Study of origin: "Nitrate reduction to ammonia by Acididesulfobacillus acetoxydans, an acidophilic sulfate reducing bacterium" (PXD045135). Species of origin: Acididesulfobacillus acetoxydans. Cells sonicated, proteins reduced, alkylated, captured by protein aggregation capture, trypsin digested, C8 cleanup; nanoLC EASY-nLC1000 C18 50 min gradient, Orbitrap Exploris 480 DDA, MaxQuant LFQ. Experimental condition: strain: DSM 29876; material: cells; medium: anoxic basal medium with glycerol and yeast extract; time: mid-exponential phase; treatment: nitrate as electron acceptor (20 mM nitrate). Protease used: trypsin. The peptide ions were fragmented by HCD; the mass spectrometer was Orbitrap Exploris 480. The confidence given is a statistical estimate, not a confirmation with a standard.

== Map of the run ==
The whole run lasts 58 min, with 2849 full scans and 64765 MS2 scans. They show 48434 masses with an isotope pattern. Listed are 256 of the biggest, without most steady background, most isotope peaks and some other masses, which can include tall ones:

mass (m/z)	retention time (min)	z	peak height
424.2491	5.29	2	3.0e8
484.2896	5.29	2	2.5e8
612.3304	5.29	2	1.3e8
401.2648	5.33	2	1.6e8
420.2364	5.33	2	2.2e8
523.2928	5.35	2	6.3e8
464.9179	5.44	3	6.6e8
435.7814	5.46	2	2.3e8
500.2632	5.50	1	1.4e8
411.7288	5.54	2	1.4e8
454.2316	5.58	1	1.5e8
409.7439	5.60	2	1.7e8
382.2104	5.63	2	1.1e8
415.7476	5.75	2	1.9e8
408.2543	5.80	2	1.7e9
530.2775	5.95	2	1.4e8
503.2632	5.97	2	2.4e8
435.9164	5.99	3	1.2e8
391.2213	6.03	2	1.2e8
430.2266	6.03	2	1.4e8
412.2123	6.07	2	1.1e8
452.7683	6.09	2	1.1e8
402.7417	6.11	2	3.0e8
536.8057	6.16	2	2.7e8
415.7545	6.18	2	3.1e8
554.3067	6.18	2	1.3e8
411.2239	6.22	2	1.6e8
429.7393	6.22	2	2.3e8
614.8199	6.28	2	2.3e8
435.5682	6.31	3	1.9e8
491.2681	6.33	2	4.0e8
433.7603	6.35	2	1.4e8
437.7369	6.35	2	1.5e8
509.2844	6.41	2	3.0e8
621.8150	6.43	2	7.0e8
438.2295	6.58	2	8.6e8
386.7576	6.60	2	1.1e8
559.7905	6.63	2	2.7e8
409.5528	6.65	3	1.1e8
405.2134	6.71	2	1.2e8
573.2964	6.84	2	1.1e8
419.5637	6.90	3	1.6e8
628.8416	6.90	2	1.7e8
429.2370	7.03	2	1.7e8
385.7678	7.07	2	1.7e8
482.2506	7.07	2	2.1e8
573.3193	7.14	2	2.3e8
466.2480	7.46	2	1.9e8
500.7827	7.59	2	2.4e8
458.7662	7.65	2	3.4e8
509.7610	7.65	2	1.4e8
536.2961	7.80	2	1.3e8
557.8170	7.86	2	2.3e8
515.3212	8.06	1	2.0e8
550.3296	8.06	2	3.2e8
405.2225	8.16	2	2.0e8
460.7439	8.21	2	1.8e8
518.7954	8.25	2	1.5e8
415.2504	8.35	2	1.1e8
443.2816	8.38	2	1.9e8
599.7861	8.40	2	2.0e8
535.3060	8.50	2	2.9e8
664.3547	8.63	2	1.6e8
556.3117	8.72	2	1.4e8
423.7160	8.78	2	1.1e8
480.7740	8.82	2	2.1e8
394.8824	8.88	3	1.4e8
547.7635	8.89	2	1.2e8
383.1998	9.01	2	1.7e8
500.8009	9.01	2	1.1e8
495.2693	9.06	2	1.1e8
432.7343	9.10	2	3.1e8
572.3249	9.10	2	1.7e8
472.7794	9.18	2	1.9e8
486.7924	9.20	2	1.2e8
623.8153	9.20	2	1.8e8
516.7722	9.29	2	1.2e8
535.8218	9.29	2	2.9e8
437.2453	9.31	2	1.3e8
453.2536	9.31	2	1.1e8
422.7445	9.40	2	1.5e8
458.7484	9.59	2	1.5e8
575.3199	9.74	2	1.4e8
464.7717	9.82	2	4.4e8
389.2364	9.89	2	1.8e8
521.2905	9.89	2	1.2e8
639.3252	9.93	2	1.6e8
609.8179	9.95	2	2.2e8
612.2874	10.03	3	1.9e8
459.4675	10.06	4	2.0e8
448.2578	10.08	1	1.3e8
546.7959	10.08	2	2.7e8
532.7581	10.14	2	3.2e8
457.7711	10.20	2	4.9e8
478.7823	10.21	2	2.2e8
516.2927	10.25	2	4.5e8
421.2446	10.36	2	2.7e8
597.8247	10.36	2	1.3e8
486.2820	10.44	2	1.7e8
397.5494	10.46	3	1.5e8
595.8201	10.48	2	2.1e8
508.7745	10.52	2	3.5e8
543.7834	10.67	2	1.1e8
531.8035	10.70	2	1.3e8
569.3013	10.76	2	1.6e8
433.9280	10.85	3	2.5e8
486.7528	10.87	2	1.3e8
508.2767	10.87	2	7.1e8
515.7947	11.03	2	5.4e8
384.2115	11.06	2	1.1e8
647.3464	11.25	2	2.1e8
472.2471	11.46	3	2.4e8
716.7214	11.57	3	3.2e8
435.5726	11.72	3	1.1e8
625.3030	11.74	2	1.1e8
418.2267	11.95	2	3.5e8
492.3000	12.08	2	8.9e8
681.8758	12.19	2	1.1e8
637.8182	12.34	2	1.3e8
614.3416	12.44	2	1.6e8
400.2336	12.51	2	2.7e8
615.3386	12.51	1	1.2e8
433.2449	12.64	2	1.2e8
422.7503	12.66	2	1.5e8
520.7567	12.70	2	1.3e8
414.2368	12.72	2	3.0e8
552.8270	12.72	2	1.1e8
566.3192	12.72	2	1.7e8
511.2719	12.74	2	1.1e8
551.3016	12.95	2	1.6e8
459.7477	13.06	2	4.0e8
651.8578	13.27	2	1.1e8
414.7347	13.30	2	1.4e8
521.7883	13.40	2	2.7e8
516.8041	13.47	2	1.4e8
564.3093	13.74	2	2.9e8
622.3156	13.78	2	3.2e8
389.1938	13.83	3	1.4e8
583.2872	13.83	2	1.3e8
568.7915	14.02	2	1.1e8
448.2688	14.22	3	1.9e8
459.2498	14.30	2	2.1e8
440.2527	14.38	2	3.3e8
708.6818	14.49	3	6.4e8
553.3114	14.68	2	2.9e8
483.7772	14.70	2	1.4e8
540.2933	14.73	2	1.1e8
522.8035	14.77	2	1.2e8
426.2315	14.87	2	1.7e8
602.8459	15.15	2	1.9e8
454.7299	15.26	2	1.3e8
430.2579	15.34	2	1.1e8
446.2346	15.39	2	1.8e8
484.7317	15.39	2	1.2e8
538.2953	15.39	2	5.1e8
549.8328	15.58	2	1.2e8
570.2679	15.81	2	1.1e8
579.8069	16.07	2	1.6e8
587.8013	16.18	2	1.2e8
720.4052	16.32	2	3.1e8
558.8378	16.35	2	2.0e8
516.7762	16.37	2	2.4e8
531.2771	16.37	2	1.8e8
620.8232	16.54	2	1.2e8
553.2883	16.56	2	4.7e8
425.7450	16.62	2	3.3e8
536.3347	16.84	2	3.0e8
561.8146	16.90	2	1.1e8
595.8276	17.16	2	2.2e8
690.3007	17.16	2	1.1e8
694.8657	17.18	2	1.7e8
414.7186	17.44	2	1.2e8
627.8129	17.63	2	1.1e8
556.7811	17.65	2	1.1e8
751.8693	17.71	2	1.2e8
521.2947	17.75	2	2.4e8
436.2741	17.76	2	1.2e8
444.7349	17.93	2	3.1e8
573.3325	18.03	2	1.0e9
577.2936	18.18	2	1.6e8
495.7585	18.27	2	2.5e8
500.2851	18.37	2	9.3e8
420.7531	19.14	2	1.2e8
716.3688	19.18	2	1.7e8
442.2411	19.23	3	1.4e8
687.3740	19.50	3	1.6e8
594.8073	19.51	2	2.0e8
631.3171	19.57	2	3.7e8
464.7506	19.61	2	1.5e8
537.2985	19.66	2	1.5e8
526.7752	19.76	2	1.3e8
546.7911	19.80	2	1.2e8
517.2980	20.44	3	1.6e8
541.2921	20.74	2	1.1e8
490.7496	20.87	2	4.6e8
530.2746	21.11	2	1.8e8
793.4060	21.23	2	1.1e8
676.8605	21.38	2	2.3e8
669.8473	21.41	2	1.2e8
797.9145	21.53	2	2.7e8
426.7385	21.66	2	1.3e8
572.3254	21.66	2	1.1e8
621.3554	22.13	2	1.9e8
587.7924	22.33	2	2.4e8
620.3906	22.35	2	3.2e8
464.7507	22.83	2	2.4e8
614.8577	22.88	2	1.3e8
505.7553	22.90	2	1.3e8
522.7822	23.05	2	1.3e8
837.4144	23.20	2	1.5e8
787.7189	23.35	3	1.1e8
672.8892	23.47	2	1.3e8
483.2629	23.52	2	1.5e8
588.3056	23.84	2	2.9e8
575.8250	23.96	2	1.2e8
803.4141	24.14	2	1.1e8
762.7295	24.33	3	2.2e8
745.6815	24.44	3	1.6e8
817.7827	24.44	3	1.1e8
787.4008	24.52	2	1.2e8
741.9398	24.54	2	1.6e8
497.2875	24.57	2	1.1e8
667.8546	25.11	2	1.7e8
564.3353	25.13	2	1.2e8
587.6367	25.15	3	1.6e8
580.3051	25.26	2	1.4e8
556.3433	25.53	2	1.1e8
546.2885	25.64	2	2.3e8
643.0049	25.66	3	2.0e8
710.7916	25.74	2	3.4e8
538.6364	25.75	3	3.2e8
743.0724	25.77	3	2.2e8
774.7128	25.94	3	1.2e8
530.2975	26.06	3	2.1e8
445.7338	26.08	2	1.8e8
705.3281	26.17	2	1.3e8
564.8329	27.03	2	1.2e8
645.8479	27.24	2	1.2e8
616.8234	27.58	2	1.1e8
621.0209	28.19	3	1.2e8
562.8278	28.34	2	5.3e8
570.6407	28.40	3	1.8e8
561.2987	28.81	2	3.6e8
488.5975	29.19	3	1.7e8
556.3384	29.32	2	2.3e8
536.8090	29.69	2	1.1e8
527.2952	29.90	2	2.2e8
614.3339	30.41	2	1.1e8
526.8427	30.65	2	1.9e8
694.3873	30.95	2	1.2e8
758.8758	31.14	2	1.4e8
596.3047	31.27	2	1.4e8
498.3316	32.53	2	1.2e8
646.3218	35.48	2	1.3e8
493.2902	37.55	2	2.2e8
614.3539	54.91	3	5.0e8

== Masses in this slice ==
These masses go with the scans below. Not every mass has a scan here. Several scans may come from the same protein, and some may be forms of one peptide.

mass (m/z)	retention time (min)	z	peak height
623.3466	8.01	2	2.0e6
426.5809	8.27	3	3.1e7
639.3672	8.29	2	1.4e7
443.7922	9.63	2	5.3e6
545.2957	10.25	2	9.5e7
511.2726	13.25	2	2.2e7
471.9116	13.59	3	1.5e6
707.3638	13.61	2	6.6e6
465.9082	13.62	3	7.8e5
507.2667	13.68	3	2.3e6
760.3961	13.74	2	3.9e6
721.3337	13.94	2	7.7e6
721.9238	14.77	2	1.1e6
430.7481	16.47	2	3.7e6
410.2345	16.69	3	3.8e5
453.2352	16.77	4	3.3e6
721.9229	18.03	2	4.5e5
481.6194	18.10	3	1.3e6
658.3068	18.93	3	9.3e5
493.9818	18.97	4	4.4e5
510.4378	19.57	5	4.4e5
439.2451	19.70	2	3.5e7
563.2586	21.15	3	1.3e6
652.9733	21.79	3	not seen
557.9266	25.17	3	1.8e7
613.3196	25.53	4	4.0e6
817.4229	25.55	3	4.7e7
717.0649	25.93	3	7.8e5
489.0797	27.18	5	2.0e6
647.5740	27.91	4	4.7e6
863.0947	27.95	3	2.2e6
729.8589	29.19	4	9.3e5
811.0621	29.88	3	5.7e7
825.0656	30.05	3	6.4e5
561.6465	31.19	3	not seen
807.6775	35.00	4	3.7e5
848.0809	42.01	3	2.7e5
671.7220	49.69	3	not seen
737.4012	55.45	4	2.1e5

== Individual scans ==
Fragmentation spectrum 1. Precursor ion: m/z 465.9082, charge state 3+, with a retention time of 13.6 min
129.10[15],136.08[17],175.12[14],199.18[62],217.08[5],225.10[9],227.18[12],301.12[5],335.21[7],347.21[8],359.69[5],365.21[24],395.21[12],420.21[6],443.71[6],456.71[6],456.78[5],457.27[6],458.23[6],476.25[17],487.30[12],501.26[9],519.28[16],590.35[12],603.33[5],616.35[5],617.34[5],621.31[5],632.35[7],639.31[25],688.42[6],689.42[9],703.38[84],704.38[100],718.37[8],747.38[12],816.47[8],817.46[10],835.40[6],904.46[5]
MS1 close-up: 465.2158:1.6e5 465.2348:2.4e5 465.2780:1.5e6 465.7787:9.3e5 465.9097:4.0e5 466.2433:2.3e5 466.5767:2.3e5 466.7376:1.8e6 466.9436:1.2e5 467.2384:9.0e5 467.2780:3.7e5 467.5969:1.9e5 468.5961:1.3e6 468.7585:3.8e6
Marked peaks: Imm-Y (136.08); y1 (175.12); b2 (225.10); y3 (347.21); b4 (395.21); y4-H2O (458.23); y4 (476.25); y9++ (501.26); y5 (639.31); y8 (904.46)
Plausible peptides:
  SHGLPPS[Dehydrated]VYETAR [85%]

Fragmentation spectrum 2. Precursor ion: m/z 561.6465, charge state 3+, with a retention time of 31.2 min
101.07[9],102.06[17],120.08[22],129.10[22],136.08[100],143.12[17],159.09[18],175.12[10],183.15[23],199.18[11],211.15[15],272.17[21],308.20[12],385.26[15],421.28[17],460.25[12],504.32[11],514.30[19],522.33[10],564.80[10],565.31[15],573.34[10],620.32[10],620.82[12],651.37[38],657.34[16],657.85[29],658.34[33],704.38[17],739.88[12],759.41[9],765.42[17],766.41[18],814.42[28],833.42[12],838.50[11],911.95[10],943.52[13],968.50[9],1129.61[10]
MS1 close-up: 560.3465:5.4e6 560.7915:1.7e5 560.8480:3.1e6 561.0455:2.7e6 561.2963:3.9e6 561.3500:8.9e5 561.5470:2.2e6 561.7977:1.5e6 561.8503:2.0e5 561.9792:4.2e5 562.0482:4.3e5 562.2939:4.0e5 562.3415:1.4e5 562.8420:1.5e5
Marked peaks: y1-H2O (129.10); a2 (199.18); y8 (759.41)
Plausible peptides:
  IIPDLAVAMPTVSNGGK [60%]

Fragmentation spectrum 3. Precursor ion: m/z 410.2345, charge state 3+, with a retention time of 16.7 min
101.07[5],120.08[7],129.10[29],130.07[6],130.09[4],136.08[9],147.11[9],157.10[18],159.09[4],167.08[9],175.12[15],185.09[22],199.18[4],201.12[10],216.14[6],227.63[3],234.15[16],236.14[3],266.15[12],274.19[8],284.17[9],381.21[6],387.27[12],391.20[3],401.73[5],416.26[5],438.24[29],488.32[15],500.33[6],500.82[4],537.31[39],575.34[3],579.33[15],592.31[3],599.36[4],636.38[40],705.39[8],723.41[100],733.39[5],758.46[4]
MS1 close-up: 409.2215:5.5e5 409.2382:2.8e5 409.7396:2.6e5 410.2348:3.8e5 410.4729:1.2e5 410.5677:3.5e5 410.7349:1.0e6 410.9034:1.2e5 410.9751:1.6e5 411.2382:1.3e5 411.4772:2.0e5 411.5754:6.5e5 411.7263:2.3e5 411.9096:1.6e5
Marked peaks: Imm-Q (101.07); b3++ (157.10); Imm-W (159.09); y1 (175.12); b2 (216.14); y2 (274.19); y3 (387.27); y4 (488.32); y5-NH3 (599.36)
Plausible peptides:
  KSPWNQTLVR [99%]

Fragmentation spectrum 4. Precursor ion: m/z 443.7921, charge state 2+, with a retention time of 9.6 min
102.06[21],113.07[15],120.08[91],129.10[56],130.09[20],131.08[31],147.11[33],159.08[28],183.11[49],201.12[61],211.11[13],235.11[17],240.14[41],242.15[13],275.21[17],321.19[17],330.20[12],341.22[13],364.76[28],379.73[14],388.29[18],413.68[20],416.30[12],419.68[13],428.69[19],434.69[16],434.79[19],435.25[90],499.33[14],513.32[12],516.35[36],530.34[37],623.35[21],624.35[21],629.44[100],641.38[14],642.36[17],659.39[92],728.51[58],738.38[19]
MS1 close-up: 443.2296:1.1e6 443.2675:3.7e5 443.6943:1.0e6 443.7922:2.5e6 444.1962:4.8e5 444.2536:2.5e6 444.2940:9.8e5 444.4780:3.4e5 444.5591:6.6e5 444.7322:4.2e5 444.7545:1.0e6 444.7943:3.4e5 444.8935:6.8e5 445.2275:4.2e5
Marked peaks: y1-H2O (129.10); y1-NH3 (130.09); y1 (147.11); b2-H2O (183.11); b2 (201.12); b3-H2O (240.14); precursor-H2O++ (434.79); b5 (499.33); y4 (516.35); y5 (629.44)
Plausible peptides:
  SLGLKQLK [98%]

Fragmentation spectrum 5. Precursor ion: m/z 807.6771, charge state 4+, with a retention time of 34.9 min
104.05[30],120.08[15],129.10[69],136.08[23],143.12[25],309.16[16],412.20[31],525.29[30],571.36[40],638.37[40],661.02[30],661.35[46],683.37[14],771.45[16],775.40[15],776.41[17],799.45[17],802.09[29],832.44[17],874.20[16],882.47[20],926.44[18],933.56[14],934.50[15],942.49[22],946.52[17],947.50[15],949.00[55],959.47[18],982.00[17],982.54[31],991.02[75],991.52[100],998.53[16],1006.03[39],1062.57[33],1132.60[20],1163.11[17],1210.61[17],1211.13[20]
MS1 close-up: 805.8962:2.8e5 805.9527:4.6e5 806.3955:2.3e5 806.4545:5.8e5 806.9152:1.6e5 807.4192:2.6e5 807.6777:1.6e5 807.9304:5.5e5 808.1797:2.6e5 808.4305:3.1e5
Marked peaks: Imm-M (104.05); y1-H2O (129.10); Imm-Y (136.08); a2 (143.12); internal PPN (309.16); internal PAWG (412.20); b5 (525.29); y5 (571.36); internal PAWGIL (638.37); y18+++ (661.02); y18+++ M+1 (661.35); y12++ (683.37); y17++ (942.49); y18++ (991.02); y18++ M+1 (991.52); y22++ (1210.61)
Plausible peptides:
  AVPAWGILPPNMPGYLANPAGYKYDPQKAK [60%]

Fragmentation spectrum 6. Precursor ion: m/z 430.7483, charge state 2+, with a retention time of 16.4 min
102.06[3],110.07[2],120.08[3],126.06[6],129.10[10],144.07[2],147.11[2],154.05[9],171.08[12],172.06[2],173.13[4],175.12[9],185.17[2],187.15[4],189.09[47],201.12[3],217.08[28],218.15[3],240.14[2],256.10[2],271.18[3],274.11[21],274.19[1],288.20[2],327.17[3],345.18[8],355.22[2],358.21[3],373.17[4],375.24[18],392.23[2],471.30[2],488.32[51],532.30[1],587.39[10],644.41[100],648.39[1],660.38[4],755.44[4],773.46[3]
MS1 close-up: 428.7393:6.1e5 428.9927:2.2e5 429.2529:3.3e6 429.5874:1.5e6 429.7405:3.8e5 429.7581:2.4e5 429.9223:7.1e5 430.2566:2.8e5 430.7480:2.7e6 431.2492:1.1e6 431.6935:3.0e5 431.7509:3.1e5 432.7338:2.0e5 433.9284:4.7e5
Marked peaks: Imm-E (102.06); internal IS-CO (173.13); y1 (175.12); a2 (189.09); internal IS (201.12); b2 (217.08); b3-H2O (256.10); y2-NH3 (271.18); b3 (274.11); y2 (288.20); a4 (345.18); y3-NH3 (358.21); b4 (373.17); y3 (375.24); y4-NH3 (471.30); y4 (488.32); y5 (587.39); y6 (644.41); y7-H2O (755.44); y7 (773.46)
Plausible peptides:
  SEGVISLR [99%]

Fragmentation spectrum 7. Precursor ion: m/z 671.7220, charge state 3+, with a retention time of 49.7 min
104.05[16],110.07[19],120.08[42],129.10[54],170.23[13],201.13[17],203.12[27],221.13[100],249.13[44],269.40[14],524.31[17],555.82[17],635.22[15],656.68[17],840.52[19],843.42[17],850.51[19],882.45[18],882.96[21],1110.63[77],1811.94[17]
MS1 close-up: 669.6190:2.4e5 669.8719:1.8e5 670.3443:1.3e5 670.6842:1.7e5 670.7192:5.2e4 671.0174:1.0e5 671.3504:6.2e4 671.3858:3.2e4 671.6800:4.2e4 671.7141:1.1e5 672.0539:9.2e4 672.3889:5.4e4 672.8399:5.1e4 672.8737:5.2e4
Marked peaks: Imm-F (120.08); y1-H2O (129.10); a2 (221.13); b2 (249.13); y9++ (555.82); y7 (850.51); y9 (1110.63)
Plausible peptides:
  TFLDVLTIPYAYILDKK [60%]

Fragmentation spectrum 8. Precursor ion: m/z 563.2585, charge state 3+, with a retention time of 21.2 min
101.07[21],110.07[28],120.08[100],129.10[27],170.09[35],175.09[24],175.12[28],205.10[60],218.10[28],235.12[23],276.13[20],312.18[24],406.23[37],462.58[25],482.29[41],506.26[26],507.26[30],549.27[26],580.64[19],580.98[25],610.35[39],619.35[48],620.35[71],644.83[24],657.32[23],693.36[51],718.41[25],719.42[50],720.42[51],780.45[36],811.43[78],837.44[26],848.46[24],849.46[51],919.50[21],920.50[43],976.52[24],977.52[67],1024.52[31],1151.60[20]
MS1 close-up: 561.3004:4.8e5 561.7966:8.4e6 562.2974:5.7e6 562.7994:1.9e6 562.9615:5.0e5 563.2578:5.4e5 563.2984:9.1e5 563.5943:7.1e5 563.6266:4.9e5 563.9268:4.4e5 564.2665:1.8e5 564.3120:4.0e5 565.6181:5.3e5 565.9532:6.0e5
Marked peaks: Imm-Q (101.07); Imm-H (110.07); y1 (175.12); y2 (312.18); y4 (482.29); y5 (610.35); y7 (780.45); y9 (1024.52)
Plausible peptides:
  NM[Oxidation]ESWDEGLQGIHR [85%]
Probably co-isolated: FGAEVLETTR (2+, m/z 561.79): b2 (205.10); b3 (276.13); y4 (506.26); y5 (619.35); y6 (718.41)

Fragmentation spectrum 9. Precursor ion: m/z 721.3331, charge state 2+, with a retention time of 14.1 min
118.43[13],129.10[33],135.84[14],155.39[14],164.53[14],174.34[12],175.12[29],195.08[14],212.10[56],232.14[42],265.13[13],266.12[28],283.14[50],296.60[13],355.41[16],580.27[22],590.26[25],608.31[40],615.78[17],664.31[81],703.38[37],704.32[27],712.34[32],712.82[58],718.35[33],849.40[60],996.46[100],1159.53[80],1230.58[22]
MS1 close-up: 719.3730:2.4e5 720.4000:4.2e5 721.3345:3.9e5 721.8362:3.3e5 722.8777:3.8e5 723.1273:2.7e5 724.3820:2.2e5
Marked peaks: y1 (175.12); b2-NH3 (195.08); b2 (212.10); y2 (232.14); b3-H2O (265.13); b3-NH3 (266.12); b3 (283.14); y9++ (580.27); y5 (590.26); y10++ (615.78); y11++ (664.31); precursor-H2O++ (712.34); precursor-NH3++ (712.82); y6 (718.35); y7 (849.40); y8 (996.46); y9 (1159.53); y10 (1230.58)
Plausible peptides:
  NPAYFMKDQDGR [99%]

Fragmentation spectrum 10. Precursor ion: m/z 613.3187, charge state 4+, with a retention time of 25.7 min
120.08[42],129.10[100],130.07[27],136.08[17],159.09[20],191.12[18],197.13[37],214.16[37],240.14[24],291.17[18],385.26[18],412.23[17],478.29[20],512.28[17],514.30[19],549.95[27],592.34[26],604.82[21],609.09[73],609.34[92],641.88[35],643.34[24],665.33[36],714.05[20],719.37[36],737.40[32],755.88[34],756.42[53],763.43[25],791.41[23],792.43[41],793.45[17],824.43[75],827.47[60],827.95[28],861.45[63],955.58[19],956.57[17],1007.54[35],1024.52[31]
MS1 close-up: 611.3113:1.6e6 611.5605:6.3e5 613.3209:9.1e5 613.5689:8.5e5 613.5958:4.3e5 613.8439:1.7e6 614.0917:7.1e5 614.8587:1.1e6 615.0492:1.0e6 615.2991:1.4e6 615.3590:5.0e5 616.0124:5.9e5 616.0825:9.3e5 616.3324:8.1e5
Marked peaks: y1-H2O (129.10); Imm-Y (136.08); Imm-W (159.09); a2 (214.16); y3 (291.17); y7 (665.33); y15++ (755.88); y16++ (791.41); y9 (861.45); y10 (1024.52)
Plausible peptides:
  QLKESPWASAAEKYPVGSMVSGK [90%]

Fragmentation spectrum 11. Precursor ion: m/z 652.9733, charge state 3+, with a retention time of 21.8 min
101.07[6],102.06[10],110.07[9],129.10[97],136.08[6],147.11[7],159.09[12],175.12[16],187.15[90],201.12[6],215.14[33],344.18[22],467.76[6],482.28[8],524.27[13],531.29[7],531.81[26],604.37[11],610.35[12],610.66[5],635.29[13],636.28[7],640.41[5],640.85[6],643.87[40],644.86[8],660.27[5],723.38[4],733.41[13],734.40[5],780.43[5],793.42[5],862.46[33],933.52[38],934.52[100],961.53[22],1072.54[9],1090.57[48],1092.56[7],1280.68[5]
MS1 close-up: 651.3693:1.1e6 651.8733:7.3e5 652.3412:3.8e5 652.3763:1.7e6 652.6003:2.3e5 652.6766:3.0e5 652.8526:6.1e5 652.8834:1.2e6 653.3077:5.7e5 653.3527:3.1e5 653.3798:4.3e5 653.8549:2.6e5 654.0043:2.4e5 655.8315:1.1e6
Relative to scan 8, this peptide measures about 269.14 Da heavier. The peaks in common include that scan's y1, y4, y5 and y7.
Marked peaks: Imm-Q (101.07); a1 (102.06); Imm-H (110.07); Imm-W (159.09); y1 (175.12); y4 (482.28); y5 (610.35); b5 (660.27); y7 (780.43)
Plausible peptides:
  ERNMESWDEGLQGIHR [90%]

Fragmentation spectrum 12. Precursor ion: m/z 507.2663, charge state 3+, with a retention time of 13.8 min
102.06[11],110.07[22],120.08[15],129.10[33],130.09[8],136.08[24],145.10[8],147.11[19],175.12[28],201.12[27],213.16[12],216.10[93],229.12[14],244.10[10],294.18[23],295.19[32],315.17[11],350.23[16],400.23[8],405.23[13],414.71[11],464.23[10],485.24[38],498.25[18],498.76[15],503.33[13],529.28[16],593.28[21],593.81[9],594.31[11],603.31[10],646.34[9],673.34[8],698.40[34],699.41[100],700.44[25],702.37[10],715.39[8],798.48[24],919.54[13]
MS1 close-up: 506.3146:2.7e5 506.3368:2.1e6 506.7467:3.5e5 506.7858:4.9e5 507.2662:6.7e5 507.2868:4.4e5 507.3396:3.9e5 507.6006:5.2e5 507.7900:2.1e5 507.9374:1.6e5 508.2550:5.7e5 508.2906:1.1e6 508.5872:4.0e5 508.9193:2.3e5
Marked peaks: Imm-E (102.06); Imm-Y (136.08); y1 (175.12); a2 (201.12); b2 (229.12); a3 (315.17); y6++ (350.23); y4 (503.33); y11++ (646.34); b12++ (673.34); y8 (919.54)
Plausible peptides:
  VENEEGYPVLSKR [90%]

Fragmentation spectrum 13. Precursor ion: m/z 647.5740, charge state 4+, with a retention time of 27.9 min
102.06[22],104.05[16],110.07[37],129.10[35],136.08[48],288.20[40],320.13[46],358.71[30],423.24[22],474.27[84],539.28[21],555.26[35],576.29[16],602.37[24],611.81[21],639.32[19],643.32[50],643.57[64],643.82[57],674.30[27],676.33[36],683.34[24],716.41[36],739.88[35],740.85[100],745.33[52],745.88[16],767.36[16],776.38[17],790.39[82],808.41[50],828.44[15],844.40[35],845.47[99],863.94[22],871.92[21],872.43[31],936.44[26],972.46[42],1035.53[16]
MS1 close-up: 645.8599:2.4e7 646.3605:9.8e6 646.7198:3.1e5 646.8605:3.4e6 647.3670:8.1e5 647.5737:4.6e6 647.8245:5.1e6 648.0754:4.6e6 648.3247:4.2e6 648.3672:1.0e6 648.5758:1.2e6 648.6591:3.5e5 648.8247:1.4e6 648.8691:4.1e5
Marked peaks: Imm-E (102.06); Imm-M (104.05); Imm-H (110.07); Imm-Y (136.08); y2 (288.20); y6++ (358.71); y4 (474.27); y13+++ (539.28); b10++ (555.26); y5 (602.37); b11++ (611.81); precursor-NH3++++ (643.32); precursor-NH3++++ M+1 (643.57); precursor-NH3++++ M+2 (643.82); b6 (674.30); b12++ (676.33); y11++ (683.34); y6 (716.41); y12++ (739.88); b13++ (740.85); b7 (745.33); b20+++ (767.36); b14++ (790.39); y13++ (808.41); b8 (844.40); b15++ (871.92); b16++ (936.44); b9 (972.46)
Plausible peptides:
  RAGEMEAVQHLEEVYENKGEIR [99%]

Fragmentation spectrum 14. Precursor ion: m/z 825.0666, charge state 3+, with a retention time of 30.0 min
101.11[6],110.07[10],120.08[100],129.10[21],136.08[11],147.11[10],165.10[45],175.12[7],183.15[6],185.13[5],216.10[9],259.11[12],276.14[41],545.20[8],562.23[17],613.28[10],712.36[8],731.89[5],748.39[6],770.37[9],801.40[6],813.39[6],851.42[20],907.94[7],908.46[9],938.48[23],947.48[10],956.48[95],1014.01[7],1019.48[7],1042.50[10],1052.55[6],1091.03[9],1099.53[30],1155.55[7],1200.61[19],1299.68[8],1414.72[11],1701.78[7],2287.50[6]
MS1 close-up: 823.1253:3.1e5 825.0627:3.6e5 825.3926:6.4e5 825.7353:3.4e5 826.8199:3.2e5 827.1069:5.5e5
Marked peaks: Imm-K (101.11); Imm-F (120.08); y1-H2O (129.10); Imm-Y (136.08); y1 (147.11); b2-NH3 (259.11); b2 (276.14); b5-NH3 (545.20); b5 (562.23); internal PLTADD (613.28); y15++ (851.42); y16++ (907.94); y8 (938.48); y17-H2O++ (947.48); y17++ (956.48); y18++ (1014.01); y19++ (1042.50); y20-NH3++ (1091.03); y20++ (1099.53); y10 (1200.61); y11 (1299.68); y12 (1414.72)
Plausible peptides:
  FQNGDPLTADDVVYSFNREASK [99%]

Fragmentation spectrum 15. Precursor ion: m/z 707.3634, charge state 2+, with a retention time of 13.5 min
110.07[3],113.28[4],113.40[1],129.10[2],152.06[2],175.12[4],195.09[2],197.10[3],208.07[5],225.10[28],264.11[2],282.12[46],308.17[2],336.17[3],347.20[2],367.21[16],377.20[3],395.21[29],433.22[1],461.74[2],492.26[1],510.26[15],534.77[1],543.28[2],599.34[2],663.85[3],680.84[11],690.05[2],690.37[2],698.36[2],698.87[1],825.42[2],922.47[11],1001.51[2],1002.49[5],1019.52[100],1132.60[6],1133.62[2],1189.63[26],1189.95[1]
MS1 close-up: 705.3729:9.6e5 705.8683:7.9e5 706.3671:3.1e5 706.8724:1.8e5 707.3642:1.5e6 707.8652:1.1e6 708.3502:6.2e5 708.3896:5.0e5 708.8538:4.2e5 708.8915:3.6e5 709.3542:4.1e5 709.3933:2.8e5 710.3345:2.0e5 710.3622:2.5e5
Compared with scan 1, this peptide measures about 18.01 Da heavier. The peaks in common include scan 1's b2, b4, y1 and y3. Moved by the same mass, divided by the ion's charge: scan 1's y8 to 922.47, y9++ to 510.26.
Marked peaks: Imm-H (110.07); y1 (175.12); internal HG (195.09); a2 (197.10); b2 (225.10); b3-H2O (264.11); b3 (282.12); internal HGL (308.17); y3 (347.20); a4 (367.21); b4-H2O (377.20); b4 (395.21); y8++ (461.74); b5 (492.26); y9++ (510.26); y12++ (663.85); precursor-H2O++ (698.36); y7 (825.42); y8 (922.47); y9-H2O (1001.51); y9-NH3 (1002.49); y9 (1019.52); y10 (1132.60); y11 (1189.63)
Plausible peptides:
  SHGLPPSVYETAR [99%]

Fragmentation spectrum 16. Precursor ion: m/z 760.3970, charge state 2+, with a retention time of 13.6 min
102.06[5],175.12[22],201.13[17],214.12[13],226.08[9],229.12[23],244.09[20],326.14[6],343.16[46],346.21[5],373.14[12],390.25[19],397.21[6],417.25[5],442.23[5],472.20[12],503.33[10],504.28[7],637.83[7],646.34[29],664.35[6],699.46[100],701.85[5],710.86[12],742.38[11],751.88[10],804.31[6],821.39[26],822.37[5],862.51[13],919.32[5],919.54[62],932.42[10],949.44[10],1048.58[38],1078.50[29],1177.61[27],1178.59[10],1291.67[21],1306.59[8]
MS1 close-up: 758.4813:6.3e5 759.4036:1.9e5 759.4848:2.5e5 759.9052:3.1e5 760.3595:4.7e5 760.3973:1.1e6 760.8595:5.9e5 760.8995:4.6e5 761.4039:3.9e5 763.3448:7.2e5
The same neutral mass as scan 12, in a different charge state and at about the same time. Shared peaks include that scan's b2, y1, y4, y8 and y11++.
Marked peaks: Imm-E (102.06); y1 (175.12); a2 (201.13); internal EN-H2O (226.08); b2 (229.12); internal EN (244.09); b3-NH3 (326.14); b3 (343.16); internal ENE (373.14); y3 (390.25); b4 (472.20); y4 (503.33); y11-NH3++ (637.83); y11++ (646.34); y6 (699.46); y12++ (710.86); precursor-NH3++ (751.88); b7-NH3 (804.31); y7 (862.51); y8 (919.54); y9 (1048.58); y11 (1291.67)
Plausible peptides:
  VENEEGYPVLSKR [99%]
Probably co-isolated: VNEVEQGEMSAQAK (2+, m/z 760.36): b2 (214.12); y3 (346.21); y4 (417.25); b4 (442.23); y8 (821.39); y9 (949.44); y10 (1078.50)

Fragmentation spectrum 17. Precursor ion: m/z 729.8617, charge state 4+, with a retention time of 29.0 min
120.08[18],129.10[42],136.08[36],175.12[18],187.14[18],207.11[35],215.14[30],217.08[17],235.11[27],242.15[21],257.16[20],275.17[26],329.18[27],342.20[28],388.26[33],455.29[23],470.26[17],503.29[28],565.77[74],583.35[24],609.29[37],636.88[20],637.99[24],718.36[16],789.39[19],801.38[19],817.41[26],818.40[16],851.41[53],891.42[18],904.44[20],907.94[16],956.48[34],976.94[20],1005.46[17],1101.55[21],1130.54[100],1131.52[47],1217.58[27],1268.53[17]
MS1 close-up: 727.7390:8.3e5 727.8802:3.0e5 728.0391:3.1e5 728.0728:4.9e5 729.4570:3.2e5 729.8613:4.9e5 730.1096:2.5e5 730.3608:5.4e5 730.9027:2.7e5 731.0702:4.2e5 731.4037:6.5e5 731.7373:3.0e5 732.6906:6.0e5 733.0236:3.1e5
Relative to scan 14, this peptide measures about 443.24 Da heavier. The peaks in common include scan 14's y15++, y16++ and y17++. Moved by the same mass: scan 14's b5 to 1005.46 (b9 here).
Marked peaks: Imm-F (120.08); y1-H2O (129.10); Imm-Y (136.08); b2 (217.08); y17+++ (637.99); y15++ (851.41); y16++ (907.94); y17++ (956.48); b9 (1005.46); y9 (1101.55)
Plausible peptides:
  TDVKFQNGDPLTADDVVYSFNREASK [60%]

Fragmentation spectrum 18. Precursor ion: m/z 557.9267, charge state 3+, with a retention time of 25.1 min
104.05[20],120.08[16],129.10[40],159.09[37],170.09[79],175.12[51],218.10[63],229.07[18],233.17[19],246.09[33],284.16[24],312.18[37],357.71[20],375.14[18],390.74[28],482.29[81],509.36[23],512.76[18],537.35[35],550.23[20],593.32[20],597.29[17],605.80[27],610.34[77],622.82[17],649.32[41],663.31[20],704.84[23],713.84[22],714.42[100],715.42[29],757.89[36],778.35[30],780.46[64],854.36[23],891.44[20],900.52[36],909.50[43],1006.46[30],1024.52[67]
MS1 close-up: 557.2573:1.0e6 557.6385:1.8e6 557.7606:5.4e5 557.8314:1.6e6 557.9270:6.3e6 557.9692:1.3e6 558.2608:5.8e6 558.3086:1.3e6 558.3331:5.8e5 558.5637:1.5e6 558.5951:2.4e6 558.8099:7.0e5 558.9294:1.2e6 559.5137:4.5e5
Compared with scan 8, this peptide measures about 16.00 Da lighter. The peaks in common include scan 8's y1, y2, y4, y5, y7 and y9.
Marked peaks: Imm-M (104.05); Imm-W (159.09); y1 (175.12); a2 (218.10); b2-NH3 (229.07); b2 (246.09); y2 (312.18); b3 (375.14); y4 (482.29); y9++ (512.76); y5-NH3 (593.32); y10-NH3++ (597.29); y10++ (605.80); y5 (610.34); y11++ (649.32); y12-H2O++ (704.84); y12++ (713.84); y7 (780.46); y8 (909.50); y9 (1024.52)
Plausible peptides:
  NMESWDEGLQGIHR [99%]
Probably co-isolated: RLGPIKDLDLDMER (3+, m/z 557.64): b5 (537.35); y4 (550.23); y5 (663.31); y6 (778.35); y8 (1006.46)

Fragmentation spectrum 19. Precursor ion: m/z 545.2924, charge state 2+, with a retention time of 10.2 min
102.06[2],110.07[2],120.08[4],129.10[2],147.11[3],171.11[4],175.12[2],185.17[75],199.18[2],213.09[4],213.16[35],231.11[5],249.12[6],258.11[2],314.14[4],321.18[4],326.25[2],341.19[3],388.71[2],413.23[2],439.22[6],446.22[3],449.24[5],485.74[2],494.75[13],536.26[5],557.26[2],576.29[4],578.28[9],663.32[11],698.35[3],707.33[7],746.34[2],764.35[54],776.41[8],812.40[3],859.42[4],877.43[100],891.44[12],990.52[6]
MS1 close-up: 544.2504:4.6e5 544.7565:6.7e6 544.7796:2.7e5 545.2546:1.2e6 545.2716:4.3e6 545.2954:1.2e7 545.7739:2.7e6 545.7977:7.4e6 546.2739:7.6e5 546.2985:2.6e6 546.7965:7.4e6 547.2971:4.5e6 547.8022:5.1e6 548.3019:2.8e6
Marked peaks: Imm-E (102.06); y1-H2O (129.10); y1 (147.11); internal LG (171.11); a2 (185.17); b2 (213.16); internal EQ (258.11); y3 (321.18); b3 (326.25); y8++ (439.22); y4 (449.24); y5 (578.28); y6 (707.33); y7-H2O (746.34); y7 (764.35); y8-H2O (859.42); y8 (877.43); y9 (990.52)
Plausible peptides:
  VILGEEQSSK [90%]
Probably co-isolated: TPDLSYHTR (2+, m/z 545.27): y1 (175.12); b3 (314.14); y3 (413.23); y4 (576.29); y5 (663.32); y6 (776.41); y7 (891.44)

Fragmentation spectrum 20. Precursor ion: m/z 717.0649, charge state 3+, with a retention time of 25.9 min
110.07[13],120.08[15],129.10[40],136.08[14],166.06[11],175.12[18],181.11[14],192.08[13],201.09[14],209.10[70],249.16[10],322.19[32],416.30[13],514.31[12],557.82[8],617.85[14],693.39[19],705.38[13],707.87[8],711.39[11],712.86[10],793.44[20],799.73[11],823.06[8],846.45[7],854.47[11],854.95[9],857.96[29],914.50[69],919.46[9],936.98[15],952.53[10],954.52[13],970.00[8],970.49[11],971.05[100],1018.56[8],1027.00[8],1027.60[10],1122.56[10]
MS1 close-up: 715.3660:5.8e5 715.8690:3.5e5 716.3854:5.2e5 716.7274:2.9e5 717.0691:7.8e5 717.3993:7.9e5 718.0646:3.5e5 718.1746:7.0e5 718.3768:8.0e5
Marked peaks: Imm-H (110.07); y1 (175.12); a2 (181.11); b2 (209.10); b3 (322.19); y10++ (557.82); y18+++ (693.39); precursor-NH3+++ (711.39); y14++ (793.44); y15++ (857.96); y16++ (914.50); y17++ (971.05)
Plausible peptides:
  AHLLETLQEGETVQGIVRR [90%]

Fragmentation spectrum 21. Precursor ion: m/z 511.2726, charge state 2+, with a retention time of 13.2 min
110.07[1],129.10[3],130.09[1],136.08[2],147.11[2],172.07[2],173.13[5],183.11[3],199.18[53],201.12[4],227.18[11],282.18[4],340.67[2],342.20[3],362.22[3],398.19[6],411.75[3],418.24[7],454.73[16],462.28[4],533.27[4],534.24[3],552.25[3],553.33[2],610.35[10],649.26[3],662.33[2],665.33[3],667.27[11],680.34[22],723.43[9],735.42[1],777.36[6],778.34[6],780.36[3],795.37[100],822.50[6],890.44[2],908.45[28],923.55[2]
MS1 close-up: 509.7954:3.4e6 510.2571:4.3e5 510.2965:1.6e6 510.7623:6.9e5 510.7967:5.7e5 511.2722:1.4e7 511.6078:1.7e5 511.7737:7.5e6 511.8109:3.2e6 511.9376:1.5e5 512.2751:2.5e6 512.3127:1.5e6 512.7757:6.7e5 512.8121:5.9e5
Marked peaks: y1-H2O (129.10); y1-NH3 (130.09); y1 (147.11); a2 (199.18); b2 (227.18); y5++ (340.67); b3 (342.20); y6++ (398.19); y3 (418.24); y7++ (454.73); y4 (533.27); internal DFDR (534.24); y5-H2O (662.33); y5 (680.34); y6-H2O (777.36); y6-NH3 (778.34); y6 (795.37); y7-H2O (890.44); y7 (908.45)
Plausible peptides:
  IIDFDRDK [99%]
Probably co-isolated: VTVLGHLQR (2+, m/z 511.81): b2 (201.12); y4 (553.33); y5 (610.35); y6 (723.43); y7 (822.50); y8 (923.55)

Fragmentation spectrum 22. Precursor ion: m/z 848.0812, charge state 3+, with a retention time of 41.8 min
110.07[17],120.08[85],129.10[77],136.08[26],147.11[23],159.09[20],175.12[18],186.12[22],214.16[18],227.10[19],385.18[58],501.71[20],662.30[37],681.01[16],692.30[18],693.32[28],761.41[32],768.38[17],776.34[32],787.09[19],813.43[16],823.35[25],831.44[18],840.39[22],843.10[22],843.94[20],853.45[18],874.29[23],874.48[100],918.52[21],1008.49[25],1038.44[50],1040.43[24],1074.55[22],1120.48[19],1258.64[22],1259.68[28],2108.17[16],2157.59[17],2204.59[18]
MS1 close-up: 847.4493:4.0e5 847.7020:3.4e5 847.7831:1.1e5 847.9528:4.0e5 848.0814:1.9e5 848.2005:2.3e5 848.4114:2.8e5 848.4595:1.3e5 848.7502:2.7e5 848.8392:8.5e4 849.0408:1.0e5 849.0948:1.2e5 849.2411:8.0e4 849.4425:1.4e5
Marked peaks: Imm-F (120.08); y1-H2O (129.10); y1 (147.11); Imm-W (159.09); internal PTAD (385.18); y6 (692.30); b6 (761.41); y7 (823.35); b7 (874.48); y9 (1038.44); y10-NH3 (1120.48); b11 (1258.64)
Plausible peptides:
  KLDFAWIPTADFVNTMNDANMK [90%]

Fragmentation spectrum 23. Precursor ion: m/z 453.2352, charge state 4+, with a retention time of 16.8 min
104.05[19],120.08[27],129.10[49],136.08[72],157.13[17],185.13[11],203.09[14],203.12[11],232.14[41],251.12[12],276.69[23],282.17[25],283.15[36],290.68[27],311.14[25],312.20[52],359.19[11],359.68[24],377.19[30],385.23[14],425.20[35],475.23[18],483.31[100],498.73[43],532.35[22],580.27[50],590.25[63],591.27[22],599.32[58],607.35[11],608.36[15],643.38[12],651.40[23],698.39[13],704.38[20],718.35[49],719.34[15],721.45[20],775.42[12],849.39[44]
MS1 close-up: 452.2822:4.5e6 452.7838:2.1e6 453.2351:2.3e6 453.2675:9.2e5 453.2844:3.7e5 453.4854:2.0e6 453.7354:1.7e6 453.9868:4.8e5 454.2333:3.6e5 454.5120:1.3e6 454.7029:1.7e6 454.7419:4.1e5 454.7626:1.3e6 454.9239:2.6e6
Relative to scan 9, this peptide measures about 368.26 Da heavier. Shared peaks include scan 9's y2, y5, y6, y7 and y9++. Shifted by that mass: that scan's b3 to 651.40 (b6 here).
Marked peaks: Imm-M (104.05); Imm-F (120.08); Imm-Y (136.08); y2 (232.14); b5-NH3++ (282.17); internal YF-CO (283.15); b5++ (290.68); internal YF (311.14); y6++ (359.68); y7++ (425.20); y4 (475.23); b4 (483.31); y8++ (498.73); y9++ (580.27); y5 (590.25); b6 (651.40); y6 (718.35); y7 (849.39)
Plausible peptides:
  LVRNPAYFMKDQDGR [99%]

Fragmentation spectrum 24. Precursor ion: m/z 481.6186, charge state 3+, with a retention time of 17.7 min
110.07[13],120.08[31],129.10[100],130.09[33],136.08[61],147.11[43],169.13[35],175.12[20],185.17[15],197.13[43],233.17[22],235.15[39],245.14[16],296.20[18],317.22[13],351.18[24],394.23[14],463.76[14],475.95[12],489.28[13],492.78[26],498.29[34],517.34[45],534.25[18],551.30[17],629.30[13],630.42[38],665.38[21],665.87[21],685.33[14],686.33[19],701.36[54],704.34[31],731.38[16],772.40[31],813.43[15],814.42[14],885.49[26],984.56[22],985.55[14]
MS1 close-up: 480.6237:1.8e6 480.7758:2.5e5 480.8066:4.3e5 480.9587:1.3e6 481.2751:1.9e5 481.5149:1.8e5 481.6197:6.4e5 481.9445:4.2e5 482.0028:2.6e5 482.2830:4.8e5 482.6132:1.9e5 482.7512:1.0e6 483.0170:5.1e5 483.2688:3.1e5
Marked peaks: y1-H2O (129.10); y1-NH3 (130.09); y1 (147.11); y3 (317.22); b8++ (463.76); precursor-NH3+++ (475.95); y5 (517.34); y6 (630.42); y12++ (665.38); b6 (685.33); b7 (813.43)
Plausible peptides:
  IDRENGKISLGLK [99%]

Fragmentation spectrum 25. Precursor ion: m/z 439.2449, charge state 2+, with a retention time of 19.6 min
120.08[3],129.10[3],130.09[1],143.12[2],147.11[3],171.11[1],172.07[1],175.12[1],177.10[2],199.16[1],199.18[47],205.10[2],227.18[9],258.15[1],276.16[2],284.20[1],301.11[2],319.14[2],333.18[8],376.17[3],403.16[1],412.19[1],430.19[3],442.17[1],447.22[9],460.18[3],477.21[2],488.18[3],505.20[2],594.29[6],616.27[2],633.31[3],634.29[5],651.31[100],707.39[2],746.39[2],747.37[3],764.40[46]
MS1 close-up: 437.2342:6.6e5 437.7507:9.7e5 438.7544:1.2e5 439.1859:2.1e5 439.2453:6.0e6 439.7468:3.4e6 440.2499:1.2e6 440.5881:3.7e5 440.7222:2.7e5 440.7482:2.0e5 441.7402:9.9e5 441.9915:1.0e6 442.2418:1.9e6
Marked peaks: Imm-F (120.08); y1-H2O (129.10); y1-NH3 (130.09); internal LG-CO (143.12); y1 (147.11); internal LG (171.11); internal NG (172.07); internal GF-CO (177.10); a2 (199.18); internal GF (205.10); b2 (227.18); y2-H2O (258.15); y2 (276.16); b3 (284.20); internal NGE (301.11); internal GFN (319.14); y3 (333.18); internal GFNG (376.17); y4-NH3 (430.19); y4 (447.22); y5 (594.29); y6-H2O (633.31); y6-NH3 (634.29); y6 (651.31); y7-H2O (746.39); y7-NH3 (747.37); y7 (764.40)
Plausible peptides:
  ILGFNGEK [99%]

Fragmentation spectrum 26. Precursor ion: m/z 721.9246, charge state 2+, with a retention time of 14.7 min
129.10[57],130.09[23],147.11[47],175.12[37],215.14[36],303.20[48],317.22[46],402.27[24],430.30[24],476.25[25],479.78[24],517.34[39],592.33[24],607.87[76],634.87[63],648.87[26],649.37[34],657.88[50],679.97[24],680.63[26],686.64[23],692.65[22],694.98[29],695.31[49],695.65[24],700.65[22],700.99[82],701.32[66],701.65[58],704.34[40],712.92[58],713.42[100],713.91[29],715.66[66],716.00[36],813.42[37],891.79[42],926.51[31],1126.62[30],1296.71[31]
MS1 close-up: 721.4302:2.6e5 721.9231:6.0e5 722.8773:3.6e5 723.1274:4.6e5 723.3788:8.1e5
The same neutral mass as scan 24, at another charge, but 3 min earlier. Recurring here: that scan's b7, y1, y3 and y5.
Marked peaks: y1-H2O (129.10); y1-NH3 (130.09); y1 (147.11); y3 (317.22); y4 (430.30); y5 (517.34); b11++ (592.33); y11++ (607.87); b12++ (648.87); b12++ M+1 (649.37); precursor-H2O++ (712.92); precursor-NH3++ (713.42); b7 (813.42); b8 (926.51); b10 (1126.62); b12 (1296.71)
Plausible peptides:
  IDRENGKISLGLK [99%]

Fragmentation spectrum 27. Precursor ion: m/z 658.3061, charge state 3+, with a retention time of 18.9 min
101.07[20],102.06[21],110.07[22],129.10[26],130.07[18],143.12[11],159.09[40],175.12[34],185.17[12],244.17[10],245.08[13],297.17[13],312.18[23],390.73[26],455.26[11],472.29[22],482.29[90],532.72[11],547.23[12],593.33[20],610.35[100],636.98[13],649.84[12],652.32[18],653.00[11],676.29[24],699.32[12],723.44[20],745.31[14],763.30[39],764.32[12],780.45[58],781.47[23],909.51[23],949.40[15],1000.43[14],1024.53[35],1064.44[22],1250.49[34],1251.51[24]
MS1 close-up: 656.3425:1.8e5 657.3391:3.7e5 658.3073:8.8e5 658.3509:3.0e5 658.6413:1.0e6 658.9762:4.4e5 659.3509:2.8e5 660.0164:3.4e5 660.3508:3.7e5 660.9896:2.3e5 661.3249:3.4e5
Relative to scan 11, this peptide measures about 16.00 Da heavier. The peaks in common include scan 11's y1, y4 and y5. Shifted by that mass: scan 11's b5 to 676.29.
Marked peaks: Imm-Q (101.07); a1 (102.06); Imm-H (110.07); Imm-W (159.09); y1 (175.12); internal DE (245.08); y5-NH3++ (297.17); y2 (312.18); y7++ (390.73); y8++ (455.26); y4 (482.29); b8++ (532.72); b4 (547.23); y5-NH3 (593.33); y5 (610.35); precursor-CH4SO+++ (636.98); b5 (676.29); y6 (723.44); b6-H2O (745.31); b6 (763.30); y7 (780.45); y8 (909.51); b7 (949.40); y9 (1024.53); b8 (1064.44); b10 (1250.49)
Plausible peptides:
  ERNM[Oxidation]ESWDEGLQGIHR [99%]

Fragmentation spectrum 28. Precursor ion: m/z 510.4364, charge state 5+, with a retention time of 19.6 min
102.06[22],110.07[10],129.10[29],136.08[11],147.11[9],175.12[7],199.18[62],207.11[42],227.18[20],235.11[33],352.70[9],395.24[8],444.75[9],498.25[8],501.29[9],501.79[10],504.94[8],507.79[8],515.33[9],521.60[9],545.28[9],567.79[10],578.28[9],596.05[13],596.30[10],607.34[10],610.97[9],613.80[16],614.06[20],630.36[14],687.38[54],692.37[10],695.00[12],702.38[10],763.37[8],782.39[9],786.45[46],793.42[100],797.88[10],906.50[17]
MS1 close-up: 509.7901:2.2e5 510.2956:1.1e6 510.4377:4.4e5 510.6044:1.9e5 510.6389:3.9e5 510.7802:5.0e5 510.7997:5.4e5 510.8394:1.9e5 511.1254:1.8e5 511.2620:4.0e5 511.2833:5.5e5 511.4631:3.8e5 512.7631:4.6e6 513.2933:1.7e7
Marked peaks: a1 (102.06); Imm-H (110.07); y1 (175.12); y13+++ (521.60); y14+++ (545.28); y9++ (567.79); y6-H2O (793.42)
Plausible peptides:
  EEEPAEETAADLEHADLEHKER [60%]

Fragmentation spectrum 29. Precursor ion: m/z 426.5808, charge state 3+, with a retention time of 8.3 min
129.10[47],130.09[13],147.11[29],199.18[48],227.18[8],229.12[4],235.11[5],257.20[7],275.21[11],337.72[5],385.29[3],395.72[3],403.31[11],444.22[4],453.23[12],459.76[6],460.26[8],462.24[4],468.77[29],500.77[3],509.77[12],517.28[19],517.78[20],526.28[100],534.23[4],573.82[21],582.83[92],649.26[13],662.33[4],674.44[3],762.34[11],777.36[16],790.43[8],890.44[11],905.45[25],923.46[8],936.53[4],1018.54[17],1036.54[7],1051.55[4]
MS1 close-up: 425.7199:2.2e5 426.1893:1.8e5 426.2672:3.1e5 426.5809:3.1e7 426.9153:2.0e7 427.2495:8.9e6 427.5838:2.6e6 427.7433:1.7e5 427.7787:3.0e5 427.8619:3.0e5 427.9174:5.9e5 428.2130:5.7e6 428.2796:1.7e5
Against scan 21, the neutral mass is about 256.19 Da heavier. Shared peaks include that scan's b2 and y1. Shifted by that mass, divided by the ion's charge: that scan's y3 to 674.44 (y5 here), y5 to 936.53 (y7 here), y5++ to 468.77 (y7++ here), y6 to 1051.55 (y8 here), y6++ to 526.28 (y8++ here).
Marked peaks: y1-H2O (129.10); y1-NH3 (130.09); y1 (147.11); a2 (199.18); b2 (227.18); internal ID (229.12); y2-H2O (257.20); y2 (275.21); y5++ (337.72); y3-H2O (385.29); y3 (403.31); y7-H2O++ (459.76); y7-NH3++ (460.26); y7++ (468.77); y8-H2O++ (517.28); y8-H2O++ M+1 (517.78); y8++ (526.28); internal DFDR (534.23); y9-H2O++ (573.82); y9++ (582.83); y5 (674.44); y7 (936.53); y8 (1051.55)
Plausible peptides:
  IIDFDRDKKK [99%]

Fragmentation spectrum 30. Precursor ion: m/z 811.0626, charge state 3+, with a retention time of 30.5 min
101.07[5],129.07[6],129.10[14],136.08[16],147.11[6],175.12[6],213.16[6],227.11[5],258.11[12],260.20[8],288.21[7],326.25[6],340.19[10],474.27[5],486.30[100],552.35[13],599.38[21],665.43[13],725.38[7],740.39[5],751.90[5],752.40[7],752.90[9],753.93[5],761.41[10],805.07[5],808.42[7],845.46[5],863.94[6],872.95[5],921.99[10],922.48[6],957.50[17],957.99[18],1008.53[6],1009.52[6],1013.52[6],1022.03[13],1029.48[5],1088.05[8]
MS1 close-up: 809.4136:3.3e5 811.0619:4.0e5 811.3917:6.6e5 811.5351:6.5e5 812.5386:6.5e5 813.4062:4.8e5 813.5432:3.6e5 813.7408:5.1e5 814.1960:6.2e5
Compared with scan 13, the neutral mass is about 156.10 Da lighter. The peaks in common include scan 13's y2, y4 and y13++.
Marked peaks: a2 (101.07); b2 (129.07); Imm-Y (136.08); y1 (175.12); b3 (258.11); y2 (288.21); y4 (474.27); precursor-H2O+++ (805.07); y13++ (808.42); y7 (845.46); y14-NH3++ (863.94); y15++ (921.99); y16++ (957.50); y8 (1008.53); y17-NH3++ (1013.52); y17++ (1022.03)
Plausible peptides:
  AGEMEAVQHLEEVYENKGEIR [90%]

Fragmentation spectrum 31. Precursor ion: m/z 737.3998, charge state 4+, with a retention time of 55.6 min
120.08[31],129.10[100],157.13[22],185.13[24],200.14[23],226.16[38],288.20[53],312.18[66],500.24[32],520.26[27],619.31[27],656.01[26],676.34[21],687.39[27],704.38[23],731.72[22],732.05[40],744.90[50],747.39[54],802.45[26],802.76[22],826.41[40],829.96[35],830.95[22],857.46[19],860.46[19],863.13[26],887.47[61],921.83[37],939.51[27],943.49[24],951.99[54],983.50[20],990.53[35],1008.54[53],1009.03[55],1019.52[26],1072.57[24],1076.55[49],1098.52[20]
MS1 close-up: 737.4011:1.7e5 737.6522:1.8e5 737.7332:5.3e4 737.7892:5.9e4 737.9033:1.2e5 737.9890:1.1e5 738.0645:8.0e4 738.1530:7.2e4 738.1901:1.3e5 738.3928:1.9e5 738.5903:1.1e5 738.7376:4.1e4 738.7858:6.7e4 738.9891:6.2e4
Marked peaks: Imm-F (120.08); a2 (157.13); b2 (185.13); y2 (312.18); internal PFGAF (520.26); y12++ (687.39); b7 (704.38); y13++ (744.90); y7 (826.41); y15++ (829.96); y16++ (887.47); y8 (939.51); y17-NH3++ (943.49); y17++ (951.99); y18++ (1008.54); y19++ (1072.57); y9 (1076.55)
Plausible peptides:
  LAPFGAFVQLEDGIDALIHISQLADHR [99%]

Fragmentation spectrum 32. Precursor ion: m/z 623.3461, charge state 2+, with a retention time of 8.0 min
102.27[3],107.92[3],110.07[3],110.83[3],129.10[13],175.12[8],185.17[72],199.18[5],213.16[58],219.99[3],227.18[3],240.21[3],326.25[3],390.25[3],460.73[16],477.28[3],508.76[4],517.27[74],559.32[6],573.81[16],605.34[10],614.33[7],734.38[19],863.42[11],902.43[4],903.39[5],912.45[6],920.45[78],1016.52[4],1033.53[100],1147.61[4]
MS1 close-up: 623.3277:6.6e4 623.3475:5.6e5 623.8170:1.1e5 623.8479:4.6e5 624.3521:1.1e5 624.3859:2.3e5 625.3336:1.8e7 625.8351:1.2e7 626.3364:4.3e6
Against scan 19, this peptide measures about 156.11 Da heavier. The peaks in common include that scan's b2 and b3. Moved by the same mass: that scan's y3 to 477.28 (y4 here), y4 to 605.34 (y5 here), y5 to 734.38 (y6 here), y6 to 863.42 (y7 here), y7 to 920.45 (y8 here).
Marked peaks: y1 (175.12); a2 (185.17); internal IL-CO (199.18); b2 (213.16); internal IL (227.18); b3 (326.25); y3 (390.25); y8++ (460.73); y4 (477.28); y9-NH3++ (508.76); y9++ (517.27); y10++ (573.81); y5 (605.34); y6 (734.38); y7 (863.42); y8-H2O (902.43); y8 (920.45); y9 (1033.53)
Plausible peptides:
  VILGEEQSSKR [99%]

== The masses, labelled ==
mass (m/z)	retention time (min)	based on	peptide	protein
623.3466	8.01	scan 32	VILGEEQSSKR	ispH
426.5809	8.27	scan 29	IIDFDRDKKK	ispH
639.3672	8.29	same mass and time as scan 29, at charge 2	IIDFDRDKKK	ispH
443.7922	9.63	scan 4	SLGLKQLK	ispH
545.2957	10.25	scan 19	VILGEEQSSK	ispH
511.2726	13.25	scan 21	IIDFDRDK	ispH
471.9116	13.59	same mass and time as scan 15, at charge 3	SHGLPPSVYETAR	ispH
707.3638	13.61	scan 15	SHGLPPSVYETAR	ispH
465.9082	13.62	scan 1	SHGLPPS[Dehydrated]VYETAR	ispH
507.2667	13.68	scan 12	VENEEGYPVLSKR	ispH
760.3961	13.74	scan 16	VENEEGYPVLSKR	ispH
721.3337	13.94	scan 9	NPAYFMKDQDGR	Periplasmic dipeptide transport protein (A0A8S0X6L4)
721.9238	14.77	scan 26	IDRENGKISLGLK	ispH
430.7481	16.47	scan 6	SEGVISLR	ispH
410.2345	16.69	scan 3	KSPWNQTLVR	Periplasmic dipeptide transport protein (A0A8S0X6L4)
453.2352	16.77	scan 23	LVRNPAYFMKDQDGR	Periplasmic dipeptide transport protein (A0A8S0X6L4)
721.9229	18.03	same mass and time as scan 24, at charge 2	IDRENGKISLGLK	ispH
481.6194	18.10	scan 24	IDRENGKISLGLK	ispH
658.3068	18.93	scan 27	ERNM[Oxidation]ESWDEGLQGIHR	ispH
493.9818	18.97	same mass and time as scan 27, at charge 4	ERNM[Oxidation]ESWDEGLQGIHR	ispH
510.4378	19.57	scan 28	EEEPAEETAADLEHADLEHKER (uncertain)	ispH, if the peptide is right
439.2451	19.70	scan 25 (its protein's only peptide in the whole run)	ILGFNGEK	4Fe-4S ferredoxin-type iron-sulfur binding domain profile (A0A8S0W1V9) (rests on one peptide)
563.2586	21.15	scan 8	NM[Oxidation]ESWDEGLQGIHR	ispH
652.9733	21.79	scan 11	ERNMESWDEGLQGIHR	ispH
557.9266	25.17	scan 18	NMESWDEGLQGIHR	ispH
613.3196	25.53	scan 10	QLKESPWASAAEKYPVGSMVSGK	ispH
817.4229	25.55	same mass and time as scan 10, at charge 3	QLKESPWASAAEKYPVGSMVSGK	ispH
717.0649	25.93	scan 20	AHLLETLQEGETVQGIVRR	ispH
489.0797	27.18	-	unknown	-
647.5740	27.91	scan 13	RAGEMEAVQHLEEVYENKGEIR	ispH
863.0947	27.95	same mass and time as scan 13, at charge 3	RAGEMEAVQHLEEVYENKGEIR	ispH
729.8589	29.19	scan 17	TDVKFQNGDPLTADDVVYSFNREASK (uncertain)	Periplasmic dipeptide transport protein (A0A8S0X6L4), if the peptide is right
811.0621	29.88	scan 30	AGEMEAVQHLEEVYENKGEIR	ispH
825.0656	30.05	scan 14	FQNGDPLTADDVVYSFNREASK	Periplasmic dipeptide transport protein (A0A8S0X6L4)
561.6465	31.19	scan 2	IIPDLAVAMPTVSNGGK (uncertain)	Periplasmic dipeptide transport protein (A0A8S0X6L4), if the peptide is right
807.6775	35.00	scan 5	AVPAWGILPPNMPGYLANPAGYKYDPQKAK (uncertain)	Periplasmic dipeptide transport protein (A0A8S0X6L4), if the peptide is right
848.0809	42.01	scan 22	KLDFAWIPTADFVNTMNDANMK	Periplasmic dipeptide transport protein (A0A8S0X6L4)
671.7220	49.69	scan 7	TFLDVLTIPYAYILDKK (uncertain)	Periplasmic dipeptide transport protein (A0A8S0X6L4), if the peptide is right
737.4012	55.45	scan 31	LAPFGAFVQLEDGIDALIHISQLADHR	ispH

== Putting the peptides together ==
- Scans 1, 4, 6, 8, 10, 11, 12, 13, 15, 16, 18, 19, 20, 21, 24, 26, 27, 29, 30, 31 and 32: 16 peptides of 4-hydroxy-3-methylbut-2-enyl diphosphate reductase (ispH, A0A8S0WGN4). These scans cover residues 71-83, 309-324, 348-355, 382-416, 462-471, 478-507, 554-589 and 593-619 of its 692 residues. Scan 28 may belong here too.
- Scans 3, 9, 14, 22 and 23: 5 peptides of Periplasmic dipeptide transport protein (DEACI_3319, A0A8S0X6L4). These scans cover residues 121-142, 240-254, 281-302 and 322-331 of its 561 residues. Scans 2, 5, 7 and 17 may belong here too.